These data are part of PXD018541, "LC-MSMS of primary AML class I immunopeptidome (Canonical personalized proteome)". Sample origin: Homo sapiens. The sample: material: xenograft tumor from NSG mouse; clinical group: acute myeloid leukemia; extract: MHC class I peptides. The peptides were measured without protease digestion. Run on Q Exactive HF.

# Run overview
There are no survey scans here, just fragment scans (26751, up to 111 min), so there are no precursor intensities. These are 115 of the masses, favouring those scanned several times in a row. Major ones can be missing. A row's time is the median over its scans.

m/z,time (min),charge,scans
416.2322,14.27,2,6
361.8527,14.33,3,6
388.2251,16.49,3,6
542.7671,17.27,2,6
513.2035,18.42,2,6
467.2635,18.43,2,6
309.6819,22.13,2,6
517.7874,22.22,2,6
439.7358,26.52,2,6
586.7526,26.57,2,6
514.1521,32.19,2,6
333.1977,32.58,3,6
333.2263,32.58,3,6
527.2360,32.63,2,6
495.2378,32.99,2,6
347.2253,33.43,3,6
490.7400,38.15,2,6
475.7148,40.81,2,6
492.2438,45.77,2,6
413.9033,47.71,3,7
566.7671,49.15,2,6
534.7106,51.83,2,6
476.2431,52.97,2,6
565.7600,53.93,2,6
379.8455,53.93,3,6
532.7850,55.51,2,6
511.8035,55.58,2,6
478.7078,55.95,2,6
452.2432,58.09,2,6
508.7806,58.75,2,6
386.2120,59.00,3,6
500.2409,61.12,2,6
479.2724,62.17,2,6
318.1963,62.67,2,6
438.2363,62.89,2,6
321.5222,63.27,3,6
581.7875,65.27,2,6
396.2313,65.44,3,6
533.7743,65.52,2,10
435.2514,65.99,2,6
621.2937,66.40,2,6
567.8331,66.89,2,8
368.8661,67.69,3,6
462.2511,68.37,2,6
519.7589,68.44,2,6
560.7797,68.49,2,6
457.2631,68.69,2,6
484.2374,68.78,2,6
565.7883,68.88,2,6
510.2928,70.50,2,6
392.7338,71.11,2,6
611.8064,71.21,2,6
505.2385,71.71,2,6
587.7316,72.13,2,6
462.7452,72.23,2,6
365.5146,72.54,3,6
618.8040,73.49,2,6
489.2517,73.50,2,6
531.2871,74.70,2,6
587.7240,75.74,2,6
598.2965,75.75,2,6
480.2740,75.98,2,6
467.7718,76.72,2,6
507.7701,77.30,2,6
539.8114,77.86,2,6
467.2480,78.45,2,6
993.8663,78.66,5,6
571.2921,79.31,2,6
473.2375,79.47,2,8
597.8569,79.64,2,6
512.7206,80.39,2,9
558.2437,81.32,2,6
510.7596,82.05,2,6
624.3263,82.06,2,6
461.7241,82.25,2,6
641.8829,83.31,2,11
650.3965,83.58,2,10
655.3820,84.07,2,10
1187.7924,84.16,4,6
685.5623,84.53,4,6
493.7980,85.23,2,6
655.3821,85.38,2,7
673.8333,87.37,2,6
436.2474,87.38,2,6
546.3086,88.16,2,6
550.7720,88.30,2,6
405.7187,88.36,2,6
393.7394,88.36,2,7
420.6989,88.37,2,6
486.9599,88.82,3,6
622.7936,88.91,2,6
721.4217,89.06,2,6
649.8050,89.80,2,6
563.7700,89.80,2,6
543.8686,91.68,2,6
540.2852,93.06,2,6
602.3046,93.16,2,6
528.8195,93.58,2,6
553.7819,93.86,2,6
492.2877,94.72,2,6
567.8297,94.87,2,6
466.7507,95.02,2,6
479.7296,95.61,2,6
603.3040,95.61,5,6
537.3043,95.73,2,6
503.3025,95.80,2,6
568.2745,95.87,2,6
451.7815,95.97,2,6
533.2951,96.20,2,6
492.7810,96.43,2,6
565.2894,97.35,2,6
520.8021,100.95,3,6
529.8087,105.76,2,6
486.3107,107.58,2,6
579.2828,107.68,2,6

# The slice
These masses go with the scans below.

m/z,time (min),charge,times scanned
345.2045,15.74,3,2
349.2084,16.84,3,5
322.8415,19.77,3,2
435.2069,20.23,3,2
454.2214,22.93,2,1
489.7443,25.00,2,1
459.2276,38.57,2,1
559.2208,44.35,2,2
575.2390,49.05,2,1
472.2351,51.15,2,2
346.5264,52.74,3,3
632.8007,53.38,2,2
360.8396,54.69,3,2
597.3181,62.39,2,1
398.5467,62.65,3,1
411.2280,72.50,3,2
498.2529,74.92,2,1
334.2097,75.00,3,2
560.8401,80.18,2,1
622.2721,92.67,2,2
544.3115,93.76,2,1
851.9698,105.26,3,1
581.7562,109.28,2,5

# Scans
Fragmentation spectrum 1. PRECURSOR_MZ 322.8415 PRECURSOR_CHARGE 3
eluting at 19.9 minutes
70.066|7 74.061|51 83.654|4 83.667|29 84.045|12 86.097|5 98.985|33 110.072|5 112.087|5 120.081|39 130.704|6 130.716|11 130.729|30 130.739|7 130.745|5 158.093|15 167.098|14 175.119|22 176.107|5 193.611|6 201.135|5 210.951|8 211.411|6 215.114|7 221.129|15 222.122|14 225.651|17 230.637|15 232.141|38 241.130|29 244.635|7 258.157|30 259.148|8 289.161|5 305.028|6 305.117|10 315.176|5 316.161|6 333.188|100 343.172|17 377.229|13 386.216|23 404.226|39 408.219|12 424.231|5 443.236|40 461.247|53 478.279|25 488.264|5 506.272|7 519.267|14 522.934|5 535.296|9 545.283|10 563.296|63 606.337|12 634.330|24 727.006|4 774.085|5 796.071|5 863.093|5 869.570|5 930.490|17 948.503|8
Shortlist:
- TRFTGATGR (confidence 99%)
Interpreted peaks: a1 = 74.06, Imm-R-NH3 = 112.09, Imm-F = 120.08, y1-NH3 = 158.09, y3^2 = 167.10, y1 = 175.12, y4-H2O^2 = 193.61, y2-NH3 = 215.11, y5-H2O^2 = 222.12, y2 = 232.14, b2-NH3 = 241.13, b4-H2O^2 = 244.64, b2 = 258.16, y8^3 = 289.16, y3-H2O = 315.18, y3-NH3 = 316.16, y3 = 333.19, a3 = 377.23, y4-H2O = 386.22, y4 = 404.23, y8-H2O^2 = 424.23, y5-H2O = 443.24, y5 = 461.25, a4 = 478.28, b4-H2O = 488.26, b4 = 506.27, a5 = 535.30, b5-H2O = 545.28, b5 = 563.30, a6 = 606.34, b6 = 634.33

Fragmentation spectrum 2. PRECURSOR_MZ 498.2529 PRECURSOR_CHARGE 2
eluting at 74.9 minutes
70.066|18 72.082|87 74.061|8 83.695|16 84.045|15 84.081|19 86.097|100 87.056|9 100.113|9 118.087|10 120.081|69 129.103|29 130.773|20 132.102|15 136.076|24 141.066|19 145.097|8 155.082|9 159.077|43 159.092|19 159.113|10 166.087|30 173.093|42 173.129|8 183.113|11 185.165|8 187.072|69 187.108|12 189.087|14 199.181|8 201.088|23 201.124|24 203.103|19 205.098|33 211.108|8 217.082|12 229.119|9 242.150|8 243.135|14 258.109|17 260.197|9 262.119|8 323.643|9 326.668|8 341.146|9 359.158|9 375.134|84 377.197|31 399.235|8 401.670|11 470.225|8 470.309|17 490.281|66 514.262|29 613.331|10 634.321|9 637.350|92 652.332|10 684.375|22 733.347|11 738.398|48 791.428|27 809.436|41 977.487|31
Shortlist:
- GEATFIARM (confidence 99%)
Interpreted peaks: Imm-T = 74.06, Imm-E-H2O = 84.05, Imm-L/I = 86.10, Imm-F = 120.08, int(AT-CO) = 145.10, int(AT-H2O) = 155.08, a2 = 159.08, int(AT) = 173.09, b2 = 187.07, int(EA) = 201.09, b3 = 258.11, b4-H2O = 341.15, b4 = 359.16, y3 = 377.20, y4 = 490.28, y5 = 637.35, y6 = 738.40, y7-H2O = 791.43, y7 = 809.44

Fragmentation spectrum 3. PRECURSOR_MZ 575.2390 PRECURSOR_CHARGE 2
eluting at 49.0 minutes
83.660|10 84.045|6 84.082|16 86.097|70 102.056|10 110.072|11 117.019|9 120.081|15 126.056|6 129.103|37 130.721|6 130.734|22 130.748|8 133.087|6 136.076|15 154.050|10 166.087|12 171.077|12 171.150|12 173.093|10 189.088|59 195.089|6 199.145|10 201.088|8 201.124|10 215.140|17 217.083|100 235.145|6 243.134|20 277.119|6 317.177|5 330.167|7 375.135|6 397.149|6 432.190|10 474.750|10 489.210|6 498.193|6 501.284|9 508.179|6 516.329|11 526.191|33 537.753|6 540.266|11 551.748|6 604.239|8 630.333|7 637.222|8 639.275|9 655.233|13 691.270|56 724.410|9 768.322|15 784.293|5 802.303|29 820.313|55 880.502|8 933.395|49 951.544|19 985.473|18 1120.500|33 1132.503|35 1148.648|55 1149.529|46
Shortlist:
- SEIESDGHEF (confidence 99%)
Interpreted peaks: Imm-E-H2O = 84.05, Imm-L/I = 86.10, Imm-E = 102.06, Imm-H = 110.07, Imm-F = 120.08, y1 = 166.09, a2 = 189.09, int(GH) = 195.09, int(EI-CO) = 215.14, b2 = 217.08, int(EI) = 243.13, y2-H2O = 277.12, b3 = 330.17, int(SDGH) = 397.15, y3 = 432.19, y4 = 489.21, y5 = 604.24, y6 = 691.27, y7-H2O = 802.30, y7 = 820.31, y8 = 933.40

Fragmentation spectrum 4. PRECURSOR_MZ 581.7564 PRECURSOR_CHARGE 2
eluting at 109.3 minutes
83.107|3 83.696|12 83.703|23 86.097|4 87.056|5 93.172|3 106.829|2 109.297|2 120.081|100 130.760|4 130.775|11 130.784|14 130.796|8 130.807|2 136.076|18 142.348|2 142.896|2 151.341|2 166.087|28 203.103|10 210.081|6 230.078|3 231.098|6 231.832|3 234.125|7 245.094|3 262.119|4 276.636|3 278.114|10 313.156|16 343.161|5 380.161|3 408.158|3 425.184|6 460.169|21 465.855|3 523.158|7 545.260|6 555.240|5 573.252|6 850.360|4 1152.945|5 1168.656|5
Shortlist:
- TENDIYNFF (confidence 99%)
Interpreted peaks: Imm-L/I = 86.10, Imm-N = 87.06, Imm-F = 120.08, Imm-Y = 136.08, y1 = 166.09, a2 = 203.10, int(ND) = 230.08, b2 = 231.10, int(NF-CO) = 234.13, int(NF) = 262.12, int(YN) = 278.11, y2 = 313.16, int(NDI) = 343.16, int(YNF) = 425.18, b4 = 460.17, a5 = 545.26, b5-H2O = 555.24, b5 = 573.25, b7 = 850.36

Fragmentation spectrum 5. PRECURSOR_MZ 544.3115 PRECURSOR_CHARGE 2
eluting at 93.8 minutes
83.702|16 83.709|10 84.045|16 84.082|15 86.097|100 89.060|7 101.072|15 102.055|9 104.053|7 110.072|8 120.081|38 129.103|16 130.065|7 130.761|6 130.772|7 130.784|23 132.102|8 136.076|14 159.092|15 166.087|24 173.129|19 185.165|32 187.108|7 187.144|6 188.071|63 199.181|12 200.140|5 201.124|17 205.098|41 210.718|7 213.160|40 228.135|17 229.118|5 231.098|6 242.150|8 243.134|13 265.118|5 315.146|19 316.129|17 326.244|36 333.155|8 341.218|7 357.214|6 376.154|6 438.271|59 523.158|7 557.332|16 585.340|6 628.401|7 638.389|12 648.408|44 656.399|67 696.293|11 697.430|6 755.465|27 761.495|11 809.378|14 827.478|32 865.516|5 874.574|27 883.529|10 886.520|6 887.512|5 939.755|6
Shortlist:
- KEVSLVVQW (confidence 99%)
Interpreted peaks: Imm-E-H2O = 84.05, Imm-K-NH3 = 84.08, Imm-L/I = 86.10, Imm-Q = 101.07, Imm-E = 102.06, Imm-W = 159.09, y1 = 205.10, y2-H2O = 315.15, y2-NH3 = 316.13, y2 = 333.16, b3 = 357.21, b5 = 557.33, a6 = 628.40, b6-H2O = 638.39, b6 = 656.40, b7 = 755.47, b8-H2O = 865.52, b8 = 883.53

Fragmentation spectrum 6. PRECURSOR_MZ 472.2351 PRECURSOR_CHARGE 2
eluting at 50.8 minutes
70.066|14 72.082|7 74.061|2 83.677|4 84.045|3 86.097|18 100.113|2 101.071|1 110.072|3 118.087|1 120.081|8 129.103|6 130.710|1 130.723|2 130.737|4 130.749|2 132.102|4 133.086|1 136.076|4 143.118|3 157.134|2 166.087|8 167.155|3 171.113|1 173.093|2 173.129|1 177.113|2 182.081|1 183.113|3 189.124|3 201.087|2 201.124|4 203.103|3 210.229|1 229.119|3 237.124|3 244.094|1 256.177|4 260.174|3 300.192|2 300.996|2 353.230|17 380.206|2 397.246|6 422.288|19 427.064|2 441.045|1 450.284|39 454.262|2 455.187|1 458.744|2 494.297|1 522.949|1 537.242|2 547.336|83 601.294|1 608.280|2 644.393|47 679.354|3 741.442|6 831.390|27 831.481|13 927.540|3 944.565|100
Shortlist:
- AEAHQAVAF (confidence 90%)
Interpreted peaks: Imm-V = 72.08, Imm-E-H2O = 84.05, Imm-Q = 101.07, Imm-H = 110.07, Imm-F = 120.08, y1 = 166.09, a2 = 173.09, b2 = 201.09, y2 = 237.12, b5 = 537.24, b6 = 608.28

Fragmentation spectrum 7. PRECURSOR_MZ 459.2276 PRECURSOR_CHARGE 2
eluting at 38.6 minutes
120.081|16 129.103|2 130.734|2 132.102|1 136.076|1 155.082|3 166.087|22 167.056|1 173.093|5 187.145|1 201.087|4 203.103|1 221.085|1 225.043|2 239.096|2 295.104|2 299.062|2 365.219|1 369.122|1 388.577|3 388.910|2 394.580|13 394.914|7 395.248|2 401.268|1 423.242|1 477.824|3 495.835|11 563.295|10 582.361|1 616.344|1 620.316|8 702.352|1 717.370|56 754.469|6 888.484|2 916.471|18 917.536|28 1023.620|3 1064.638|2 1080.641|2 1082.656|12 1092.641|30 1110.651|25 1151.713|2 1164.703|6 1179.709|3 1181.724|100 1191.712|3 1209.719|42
Shortlist:
- AEPGPGRSF (confidence 98%)
Interpreted peaks: Imm-F = 120.08, y1 = 166.09, a2 = 173.09, b2 = 201.09, y5 = 563.30, y6 = 620.32, y7 = 717.37

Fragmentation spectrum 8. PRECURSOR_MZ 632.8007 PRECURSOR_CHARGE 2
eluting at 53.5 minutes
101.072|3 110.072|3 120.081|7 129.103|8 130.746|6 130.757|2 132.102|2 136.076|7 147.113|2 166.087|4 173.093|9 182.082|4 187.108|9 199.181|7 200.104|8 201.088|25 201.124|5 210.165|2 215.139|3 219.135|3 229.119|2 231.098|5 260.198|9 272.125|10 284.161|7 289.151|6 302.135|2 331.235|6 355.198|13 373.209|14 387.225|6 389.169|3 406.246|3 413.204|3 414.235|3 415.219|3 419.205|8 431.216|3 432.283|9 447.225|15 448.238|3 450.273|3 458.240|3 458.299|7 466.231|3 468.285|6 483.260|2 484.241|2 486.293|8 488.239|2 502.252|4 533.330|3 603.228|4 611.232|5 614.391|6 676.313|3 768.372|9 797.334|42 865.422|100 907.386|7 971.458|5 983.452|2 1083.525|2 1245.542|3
Shortlist:
- AEAQPPSHPPSF (confidence 90%)
Interpreted peaks: Imm-Q = 101.07, Imm-H = 110.07, Imm-F = 120.08, y1 = 166.09, a2 = 173.09, b2 = 201.09, b3 = 272.13, int(PPSH) = 419.21, y4 = 447.23, y9-H2O^2 = 488.24, y7 = 768.37, y8 = 865.42

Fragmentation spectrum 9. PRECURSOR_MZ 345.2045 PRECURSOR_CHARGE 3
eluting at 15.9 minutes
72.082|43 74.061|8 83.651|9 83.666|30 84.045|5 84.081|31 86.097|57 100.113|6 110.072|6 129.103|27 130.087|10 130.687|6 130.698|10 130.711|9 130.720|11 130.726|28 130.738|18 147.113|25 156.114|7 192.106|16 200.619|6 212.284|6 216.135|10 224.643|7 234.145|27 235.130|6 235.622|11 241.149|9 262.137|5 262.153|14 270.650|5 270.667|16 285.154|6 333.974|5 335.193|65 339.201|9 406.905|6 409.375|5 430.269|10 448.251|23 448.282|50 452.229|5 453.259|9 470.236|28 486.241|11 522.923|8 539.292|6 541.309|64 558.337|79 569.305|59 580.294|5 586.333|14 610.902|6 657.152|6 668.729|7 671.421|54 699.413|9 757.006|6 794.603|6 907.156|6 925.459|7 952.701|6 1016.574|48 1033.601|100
Shortlist:
- KRDSVLTSK (confidence 99%)
Interpreted peaks: Imm-V = 72.08, y1^2 = 74.06, Imm-K-NH3 = 84.08, Imm-L/I = 86.10, y1-H2O = 129.10, y1-NH3 = 130.09, y1 = 147.11, b3-NH3^2 = 192.11, b3^2 = 200.62, y2-H2O = 216.14, y4^2 = 224.64, y2 = 234.15, b4-H2O^2 = 235.13, b4-NH3^2 = 235.62, b5-NH3^2 = 285.15, y3 = 335.19, prec-H2O^3 = 339.20, y4-H2O = 430.27, y4 = 448.28, y8^2 = 453.26, b4-NH3 = 470.24, a5 = 558.34, b5-NH3 = 569.31, b5 = 586.33, a6 = 671.42, b6 = 699.41, prec = 1033.60

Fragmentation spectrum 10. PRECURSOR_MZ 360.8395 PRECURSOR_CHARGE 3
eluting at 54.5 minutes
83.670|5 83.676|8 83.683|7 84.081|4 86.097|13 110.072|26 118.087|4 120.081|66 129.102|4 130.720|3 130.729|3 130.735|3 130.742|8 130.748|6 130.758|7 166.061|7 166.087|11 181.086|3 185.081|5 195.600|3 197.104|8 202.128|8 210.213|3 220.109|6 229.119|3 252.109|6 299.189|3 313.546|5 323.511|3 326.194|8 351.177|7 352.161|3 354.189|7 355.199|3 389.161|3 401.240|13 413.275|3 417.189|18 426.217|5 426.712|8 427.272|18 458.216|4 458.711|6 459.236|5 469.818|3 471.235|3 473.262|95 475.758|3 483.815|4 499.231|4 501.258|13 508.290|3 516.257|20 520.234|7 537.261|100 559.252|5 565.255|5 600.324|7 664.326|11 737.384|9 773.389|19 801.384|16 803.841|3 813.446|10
Shortlist:
- GRM[Oxidation]GFVHNF (confidence 99%)
Interpreted peaks: Imm-H = 110.07, Imm-F = 120.08, y1 = 166.09, b3^2 = 181.09, b2-NH3 = 197.10, int(VHN) = 351.18, y6-NH3^2 = 352.16, b4-CH4SO = 354.19, y3 = 417.19, b8^2 = 458.22, y4-NH3 = 499.23, b5-CH4SO = 501.26, y4 = 516.26, a5 = 537.26, b5 = 565.26, b6-CH4SO = 600.32, b6 = 664.33, b7-CH4SO = 737.38, a7 = 773.39, b7 = 801.38

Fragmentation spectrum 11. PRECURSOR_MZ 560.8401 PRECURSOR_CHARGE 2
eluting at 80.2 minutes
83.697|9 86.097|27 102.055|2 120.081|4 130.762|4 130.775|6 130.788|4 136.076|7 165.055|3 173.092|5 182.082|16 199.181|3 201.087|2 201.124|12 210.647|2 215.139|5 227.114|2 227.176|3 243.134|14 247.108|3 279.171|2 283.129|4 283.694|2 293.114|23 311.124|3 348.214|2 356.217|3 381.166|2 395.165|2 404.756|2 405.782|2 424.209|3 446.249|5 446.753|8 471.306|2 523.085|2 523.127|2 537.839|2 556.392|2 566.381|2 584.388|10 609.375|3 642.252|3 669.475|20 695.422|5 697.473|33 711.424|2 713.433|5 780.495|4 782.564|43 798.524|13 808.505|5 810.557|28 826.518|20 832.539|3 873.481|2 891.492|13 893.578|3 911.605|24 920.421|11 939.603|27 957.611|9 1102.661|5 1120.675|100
Shortlist:
- SRVKLILEY (confidence 99%)
Interpreted peaks: Imm-L/I = 86.10, Imm-E = 102.06, Imm-Y = 136.08, y1 = 182.08, b2-NH3 = 227.11, b5-H2O^2 = 283.69, y2-H2O = 293.11, y2 = 311.12, int(ILE) = 356.22, b7^2 = 405.78, y3 = 424.21, b4 = 471.31, a5 = 556.39, b5-H2O = 566.38, b5 = 584.39, a6 = 669.48, b6 = 697.47, a7 = 782.56, b7 = 810.56, a8 = 911.61, b8 = 939.60, prec = 1120.68

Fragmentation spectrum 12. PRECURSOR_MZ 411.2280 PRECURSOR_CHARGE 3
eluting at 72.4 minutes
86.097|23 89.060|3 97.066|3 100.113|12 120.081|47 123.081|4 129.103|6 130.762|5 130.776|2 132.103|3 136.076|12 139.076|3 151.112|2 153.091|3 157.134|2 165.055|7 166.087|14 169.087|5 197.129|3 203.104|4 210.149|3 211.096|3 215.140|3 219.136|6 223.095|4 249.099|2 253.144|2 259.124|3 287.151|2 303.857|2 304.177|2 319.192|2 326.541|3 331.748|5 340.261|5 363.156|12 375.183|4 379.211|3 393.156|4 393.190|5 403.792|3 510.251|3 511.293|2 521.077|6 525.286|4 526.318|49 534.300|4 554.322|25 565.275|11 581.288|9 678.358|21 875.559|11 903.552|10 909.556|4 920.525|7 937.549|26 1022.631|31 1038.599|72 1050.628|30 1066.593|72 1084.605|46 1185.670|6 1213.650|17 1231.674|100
Shortlist:
- FRIHLRNEF (confidence 50%)
- FRLHIRNEF (confidence 50%)
These differ only by I and L, which have the same mass.
Interpreted peaks under the best match: Imm-L/I = 86.10, Imm-F = 120.08, y1 = 166.09, b2-NH3 = 287.15, b2 = 304.18, b8-NH3^2 = 525.29, b4 = 554.32, y4 = 565.28, y5 = 678.36, a7 = 909.56, b7-NH3 = 920.53, b7 = 937.55, a8 = 1038.60, b8 = 1066.59, y8 = 1084.61, prec = 1231.67

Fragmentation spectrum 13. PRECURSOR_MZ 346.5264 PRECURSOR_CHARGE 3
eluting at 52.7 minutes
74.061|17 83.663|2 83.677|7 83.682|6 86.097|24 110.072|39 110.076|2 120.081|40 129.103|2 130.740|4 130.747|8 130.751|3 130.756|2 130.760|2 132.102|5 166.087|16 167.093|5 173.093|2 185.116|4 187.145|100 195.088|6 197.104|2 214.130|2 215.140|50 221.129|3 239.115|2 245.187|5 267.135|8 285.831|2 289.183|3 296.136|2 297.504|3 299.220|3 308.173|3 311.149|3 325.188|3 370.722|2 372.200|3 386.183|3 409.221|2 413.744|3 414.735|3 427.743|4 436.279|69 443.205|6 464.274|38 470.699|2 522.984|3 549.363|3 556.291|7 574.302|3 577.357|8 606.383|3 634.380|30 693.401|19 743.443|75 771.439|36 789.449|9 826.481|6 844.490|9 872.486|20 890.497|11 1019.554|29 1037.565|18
Shortlist:
- GRLHLGHTF (confidence 99%)
Interpreted peaks: Imm-T = 74.06, Imm-L/I = 86.10, Imm-H = 110.07, Imm-F = 120.08, y1 = 166.09, b2-NH3 = 197.10, b2 = 214.13, y2 = 267.14, b5^2 = 289.18, int(GHT) = 296.14, a3 = 299.22, int(HLG) = 308.17, y3-H2O = 386.18, int(LGHT) = 409.22, b8-H2O^2 = 427.74, a4 = 436.28, y4-H2O = 443.21, b4 = 464.27, a5 = 549.36, y5-H2O = 556.29, y5 = 574.30, b5 = 577.36, a6 = 606.38, b6 = 634.38, a7 = 743.44, b7 = 771.44, a8 = 844.49, b8 = 872.49, prec = 1037.57

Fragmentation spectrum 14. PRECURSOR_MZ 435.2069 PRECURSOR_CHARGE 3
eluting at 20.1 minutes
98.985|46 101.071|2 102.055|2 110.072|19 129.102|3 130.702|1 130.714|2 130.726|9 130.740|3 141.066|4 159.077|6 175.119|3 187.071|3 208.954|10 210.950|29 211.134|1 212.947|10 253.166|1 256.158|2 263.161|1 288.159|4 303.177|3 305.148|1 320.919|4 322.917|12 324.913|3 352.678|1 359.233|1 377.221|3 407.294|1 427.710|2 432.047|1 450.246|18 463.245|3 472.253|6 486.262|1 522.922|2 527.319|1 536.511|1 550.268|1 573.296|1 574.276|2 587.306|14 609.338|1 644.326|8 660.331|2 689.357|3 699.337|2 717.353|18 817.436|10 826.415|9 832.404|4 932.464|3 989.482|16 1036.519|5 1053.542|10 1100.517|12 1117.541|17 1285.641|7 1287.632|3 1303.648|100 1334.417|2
Shortlist:
- GEQGDIEPRRM[Oxidation] (confidence 98%)
Interpreted peaks: Imm-Q = 101.07, Imm-E = 102.06, a2 = 159.08, b2 = 187.07, y4-CH4SO^2 = 256.16, y4^2 = 288.16, y5^2 = 352.68, y9-H2O^2 = 550.27, y6 = 817.44, y7 = 932.46, y8 = 989.48, y9-CH4SO = 1053.54, y9-NH3 = 1100.52, y9 = 1117.54
Looks chimeric with: IRSDTSGHFQR, charge 3, m/z 435.22; its peaks: y1 = 175.12, y2 = 303.18, y3 = 450.25, b4 = 472.25, b5 = 573.30, y4 = 587.31, y5 = 644.33, b6 = 660.33, b7 = 717.35, y7 = 832.40

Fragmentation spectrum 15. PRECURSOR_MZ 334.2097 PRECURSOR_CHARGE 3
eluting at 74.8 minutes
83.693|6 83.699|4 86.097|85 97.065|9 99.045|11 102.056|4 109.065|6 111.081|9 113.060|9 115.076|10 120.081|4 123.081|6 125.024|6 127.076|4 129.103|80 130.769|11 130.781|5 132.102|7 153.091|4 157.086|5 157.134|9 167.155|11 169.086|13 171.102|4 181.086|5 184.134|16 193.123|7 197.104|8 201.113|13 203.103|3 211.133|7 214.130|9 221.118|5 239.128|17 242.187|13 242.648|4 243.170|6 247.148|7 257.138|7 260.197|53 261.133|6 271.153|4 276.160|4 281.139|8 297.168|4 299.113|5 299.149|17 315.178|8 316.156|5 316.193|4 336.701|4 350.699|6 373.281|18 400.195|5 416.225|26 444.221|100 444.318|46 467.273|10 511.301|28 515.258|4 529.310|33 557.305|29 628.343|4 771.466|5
Shortlist:
- GRTELAIKL (confidence 99%)
Interpreted peaks: Imm-L/I = 86.10, Imm-E = 102.06, y1 = 132.10, b2-NH3 = 197.10, b2 = 214.13, y2-H2O = 242.19, y2-NH3 = 243.17, y2 = 260.20, b3-H2O = 297.17, b3 = 315.18, y3 = 373.28, a4 = 416.23, b4 = 444.22, y4 = 444.32, a5 = 529.31, b5 = 557.31, b6 = 628.34

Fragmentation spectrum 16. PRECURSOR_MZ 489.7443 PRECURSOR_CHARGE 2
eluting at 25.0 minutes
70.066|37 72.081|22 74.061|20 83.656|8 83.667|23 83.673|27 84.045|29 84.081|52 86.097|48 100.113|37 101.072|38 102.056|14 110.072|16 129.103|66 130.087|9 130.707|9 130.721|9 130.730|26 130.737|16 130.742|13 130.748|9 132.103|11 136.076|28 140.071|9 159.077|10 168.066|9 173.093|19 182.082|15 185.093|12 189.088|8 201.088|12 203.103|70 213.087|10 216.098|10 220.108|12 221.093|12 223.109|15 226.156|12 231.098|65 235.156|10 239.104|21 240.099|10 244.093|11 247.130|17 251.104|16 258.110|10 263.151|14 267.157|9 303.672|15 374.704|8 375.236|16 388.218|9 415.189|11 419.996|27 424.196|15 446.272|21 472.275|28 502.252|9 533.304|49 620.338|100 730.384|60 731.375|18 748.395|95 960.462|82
Shortlist:
- TEQSSASRL (confidence 99%)
Interpreted peaks: a1 = 74.06, Imm-E-H2O = 84.05, Imm-L/I = 86.10, Imm-Q = 101.07, Imm-E = 102.06, y1 = 132.10, int(SA) = 159.08, a2 = 203.10, b2-H2O = 213.09, int(QS) = 216.10, b2 = 231.10, int(EQ-H2O) = 240.10, int(EQ) = 258.11, y5^2 = 267.16, y7^2 = 374.70, y3 = 375.24, b8-H2O^2 = 415.19, b8^2 = 424.20, y4 = 446.27, y5 = 533.30, y6 = 620.34, y7-H2O = 730.38, y7-NH3 = 731.38, y7 = 748.40

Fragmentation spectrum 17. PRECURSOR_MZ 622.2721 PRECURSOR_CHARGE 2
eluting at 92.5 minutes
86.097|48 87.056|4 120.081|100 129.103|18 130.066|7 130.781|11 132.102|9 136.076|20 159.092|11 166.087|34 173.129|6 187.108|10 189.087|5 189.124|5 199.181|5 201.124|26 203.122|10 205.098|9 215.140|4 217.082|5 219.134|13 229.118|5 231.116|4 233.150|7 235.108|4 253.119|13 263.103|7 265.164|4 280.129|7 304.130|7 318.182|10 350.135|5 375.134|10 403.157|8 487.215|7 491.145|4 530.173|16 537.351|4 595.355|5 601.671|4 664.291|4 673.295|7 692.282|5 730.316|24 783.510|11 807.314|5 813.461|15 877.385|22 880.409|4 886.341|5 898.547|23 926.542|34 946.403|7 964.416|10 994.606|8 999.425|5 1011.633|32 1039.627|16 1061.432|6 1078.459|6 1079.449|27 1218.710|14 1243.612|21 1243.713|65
Shortlist:
- KENDWGFSNF (confidence 99%)
Interpreted peaks: Imm-N = 87.06, Imm-F = 120.08, Imm-W = 159.09, y1 = 166.09, y2-NH3 = 263.10, y2 = 280.13, y3-NH3 = 350.14, b4 = 487.22, b5 = 673.30, b6 = 730.32, b7 = 877.39, b8-H2O = 946.40, b8 = 964.42, b9-NH3 = 1061.43, b9 = 1078.46

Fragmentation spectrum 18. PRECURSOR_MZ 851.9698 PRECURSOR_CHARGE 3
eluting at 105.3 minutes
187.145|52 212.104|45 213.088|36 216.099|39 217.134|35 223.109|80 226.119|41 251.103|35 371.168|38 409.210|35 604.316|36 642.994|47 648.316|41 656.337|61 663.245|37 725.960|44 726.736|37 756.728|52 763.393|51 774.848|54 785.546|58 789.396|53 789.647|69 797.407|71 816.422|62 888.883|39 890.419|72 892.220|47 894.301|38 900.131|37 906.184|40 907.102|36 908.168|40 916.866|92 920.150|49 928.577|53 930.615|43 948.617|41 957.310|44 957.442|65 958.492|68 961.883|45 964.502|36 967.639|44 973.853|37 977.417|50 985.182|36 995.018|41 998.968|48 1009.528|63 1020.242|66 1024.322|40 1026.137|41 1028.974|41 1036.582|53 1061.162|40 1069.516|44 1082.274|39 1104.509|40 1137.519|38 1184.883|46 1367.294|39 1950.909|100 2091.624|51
Shortlist: no reliable match

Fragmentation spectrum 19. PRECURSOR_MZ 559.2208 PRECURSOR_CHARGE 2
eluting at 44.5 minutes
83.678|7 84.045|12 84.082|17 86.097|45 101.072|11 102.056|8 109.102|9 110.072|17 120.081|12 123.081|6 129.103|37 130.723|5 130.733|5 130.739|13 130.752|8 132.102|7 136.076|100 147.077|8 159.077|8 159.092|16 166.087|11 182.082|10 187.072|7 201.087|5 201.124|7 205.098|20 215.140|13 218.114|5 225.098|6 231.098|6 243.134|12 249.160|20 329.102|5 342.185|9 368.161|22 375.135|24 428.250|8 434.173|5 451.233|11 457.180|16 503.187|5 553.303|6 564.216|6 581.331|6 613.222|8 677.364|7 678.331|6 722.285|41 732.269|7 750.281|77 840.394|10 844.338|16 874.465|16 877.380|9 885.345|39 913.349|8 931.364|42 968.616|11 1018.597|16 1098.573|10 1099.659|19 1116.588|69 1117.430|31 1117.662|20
Shortlist:
- GESHSDHYW (confidence 99%)
Interpreted peaks: Imm-E-H2O = 84.05, Imm-E = 102.06, Imm-H = 110.07, Imm-Y = 136.08, a2 = 159.08, Imm-W = 159.09, b2 = 187.07, y1 = 205.10, y2 = 368.16, b8^2 = 457.18, int(SDHY) = 503.19, b6 = 613.22, a7 = 722.29, b7-H2O = 732.27, b7 = 750.28, y6 = 844.34, a8 = 885.35, b8 = 913.35, y7 = 931.36, prec = 1117.43

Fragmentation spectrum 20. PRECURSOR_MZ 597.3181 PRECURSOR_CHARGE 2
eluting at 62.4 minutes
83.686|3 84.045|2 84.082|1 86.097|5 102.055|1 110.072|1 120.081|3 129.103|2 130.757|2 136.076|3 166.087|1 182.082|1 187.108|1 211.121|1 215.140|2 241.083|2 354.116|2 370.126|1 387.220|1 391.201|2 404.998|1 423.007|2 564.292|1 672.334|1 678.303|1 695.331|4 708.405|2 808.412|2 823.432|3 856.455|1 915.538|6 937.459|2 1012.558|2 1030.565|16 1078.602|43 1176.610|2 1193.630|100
Shortlist:
- DVRDSVLARY (confidence 99%)
Interpreted peaks: Imm-L/I = 86.10, Imm-Y = 136.08, y1 = 182.08, a2 = 187.11, b6 = 672.33, y6 = 708.41, y7 = 823.43, b8 = 856.46, b9 = 1012.56, y9 = 1078.60, prec = 1193.63
Looks chimeric with: EEEIMRNQF, charge 2, m/z 598.27; its peaks: y1 = 166.09, y4 = 564.29, y5 = 695.33, y6 = 808.41, y7 = 937.46

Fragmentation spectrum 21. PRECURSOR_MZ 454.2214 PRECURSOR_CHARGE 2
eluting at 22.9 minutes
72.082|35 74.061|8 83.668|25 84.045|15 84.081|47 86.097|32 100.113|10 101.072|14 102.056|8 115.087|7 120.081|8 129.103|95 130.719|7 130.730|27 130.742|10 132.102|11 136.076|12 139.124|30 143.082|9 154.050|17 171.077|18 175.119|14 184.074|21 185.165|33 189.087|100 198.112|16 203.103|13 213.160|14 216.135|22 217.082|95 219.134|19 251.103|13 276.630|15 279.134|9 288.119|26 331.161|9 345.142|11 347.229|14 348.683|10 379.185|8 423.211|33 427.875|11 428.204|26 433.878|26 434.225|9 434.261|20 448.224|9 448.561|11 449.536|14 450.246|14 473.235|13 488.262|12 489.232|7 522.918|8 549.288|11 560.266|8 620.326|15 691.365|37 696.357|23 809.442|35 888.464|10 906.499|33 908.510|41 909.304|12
Shortlist:
- SEAADSKSL (confidence 99%)
Interpreted peaks: Imm-E-H2O = 84.05, Imm-K-NH3 = 84.08, Imm-L/I = 86.10, Imm-E = 102.06, y1 = 132.10, a2 = 189.09, b2 = 217.08, y2 = 219.13, b3 = 288.12, int(DSK) = 331.16, int(AADS) = 345.14, y3 = 347.23, y4 = 434.26, y5 = 549.29, y6 = 620.33, y7 = 691.37

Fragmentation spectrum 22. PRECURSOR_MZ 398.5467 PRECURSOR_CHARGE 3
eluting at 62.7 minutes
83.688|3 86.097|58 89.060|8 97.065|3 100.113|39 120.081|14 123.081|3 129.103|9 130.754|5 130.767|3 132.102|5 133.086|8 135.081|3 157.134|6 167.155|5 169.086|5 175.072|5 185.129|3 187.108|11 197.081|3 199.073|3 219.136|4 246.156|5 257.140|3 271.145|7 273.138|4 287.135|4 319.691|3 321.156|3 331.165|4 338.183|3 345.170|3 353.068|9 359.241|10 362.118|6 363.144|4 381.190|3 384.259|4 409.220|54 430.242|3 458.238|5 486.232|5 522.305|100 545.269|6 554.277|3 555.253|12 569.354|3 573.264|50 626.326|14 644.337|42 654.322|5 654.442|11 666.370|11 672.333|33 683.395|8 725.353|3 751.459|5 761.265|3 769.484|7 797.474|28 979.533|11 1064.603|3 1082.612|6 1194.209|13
Shortlist:
- DVRDSVLARY (confidence 99%)
Interpreted peaks: Imm-L/I = 86.10, int(LA-CO) = 157.13, int(LA) = 185.13, a2 = 187.11, b5^2 = 287.14, y2-NH3 = 321.16, y2 = 338.18, y3 = 409.22, a4 = 458.24, b4 = 486.23, y4 = 522.31, a5 = 545.27, b5-H2O = 555.25, b5 = 573.26, a6 = 644.34, b6-H2O = 654.32, b6 = 672.33, y8 = 979.53

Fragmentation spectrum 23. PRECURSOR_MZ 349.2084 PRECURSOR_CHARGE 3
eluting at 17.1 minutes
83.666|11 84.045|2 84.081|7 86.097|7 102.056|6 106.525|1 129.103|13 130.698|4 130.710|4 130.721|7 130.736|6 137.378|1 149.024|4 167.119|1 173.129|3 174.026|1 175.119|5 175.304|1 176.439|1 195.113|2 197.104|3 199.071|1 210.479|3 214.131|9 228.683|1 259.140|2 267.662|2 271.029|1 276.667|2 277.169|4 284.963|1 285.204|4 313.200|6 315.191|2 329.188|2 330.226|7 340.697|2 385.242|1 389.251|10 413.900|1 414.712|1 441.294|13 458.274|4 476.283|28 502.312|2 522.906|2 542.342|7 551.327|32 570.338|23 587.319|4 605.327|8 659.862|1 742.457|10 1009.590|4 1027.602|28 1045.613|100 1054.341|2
Shortlist:
- GRVKESITR (confidence 99%)
Interpreted peaks: Imm-E-H2O = 84.05, Imm-K-NH3 = 84.08, Imm-L/I = 86.10, Imm-E = 102.06, y1 = 175.12, b2-NH3 = 197.10, b2 = 214.13, y2-NH3 = 259.14, b5-H2O^2 = 276.67, a3 = 285.20, b3 = 313.20, b6^2 = 329.19, y3 = 389.25, b4 = 441.29, y4-H2O = 458.27, y4 = 476.28, a5 = 542.34, b5 = 570.34, y5-H2O = 587.32, y5 = 605.33, prec = 1045.61

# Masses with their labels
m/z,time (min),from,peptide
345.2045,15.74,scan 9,KRDSVLTSK
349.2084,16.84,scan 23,GRVKESITR
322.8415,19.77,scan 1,TRFTGATGR
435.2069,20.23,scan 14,GEQGDIEPRRM[Oxidation]
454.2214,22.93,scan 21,SEAADSKSL
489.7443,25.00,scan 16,TEQSSASRL
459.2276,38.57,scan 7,AEPGPGRSF
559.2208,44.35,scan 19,GESHSDHYW
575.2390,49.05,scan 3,SEIESDGHEF
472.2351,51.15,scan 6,AEAHQAVAF
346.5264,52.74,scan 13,GRLHLGHTF
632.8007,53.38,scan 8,AEAQPPSHPPSF
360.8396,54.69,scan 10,GRM[Oxidation]GFVHNF
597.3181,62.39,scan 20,DVRDSVLARY
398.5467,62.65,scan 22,DVRDSVLARY
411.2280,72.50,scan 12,FRIHLRNEF (I or L uncertain)
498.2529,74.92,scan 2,GEATFIARM
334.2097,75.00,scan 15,GRTELAIKL
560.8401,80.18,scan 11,SRVKLILEY
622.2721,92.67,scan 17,KENDWGFSNF
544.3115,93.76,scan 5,KEVSLVVQW
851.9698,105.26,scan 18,unassigned
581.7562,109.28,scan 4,TENDIYNFF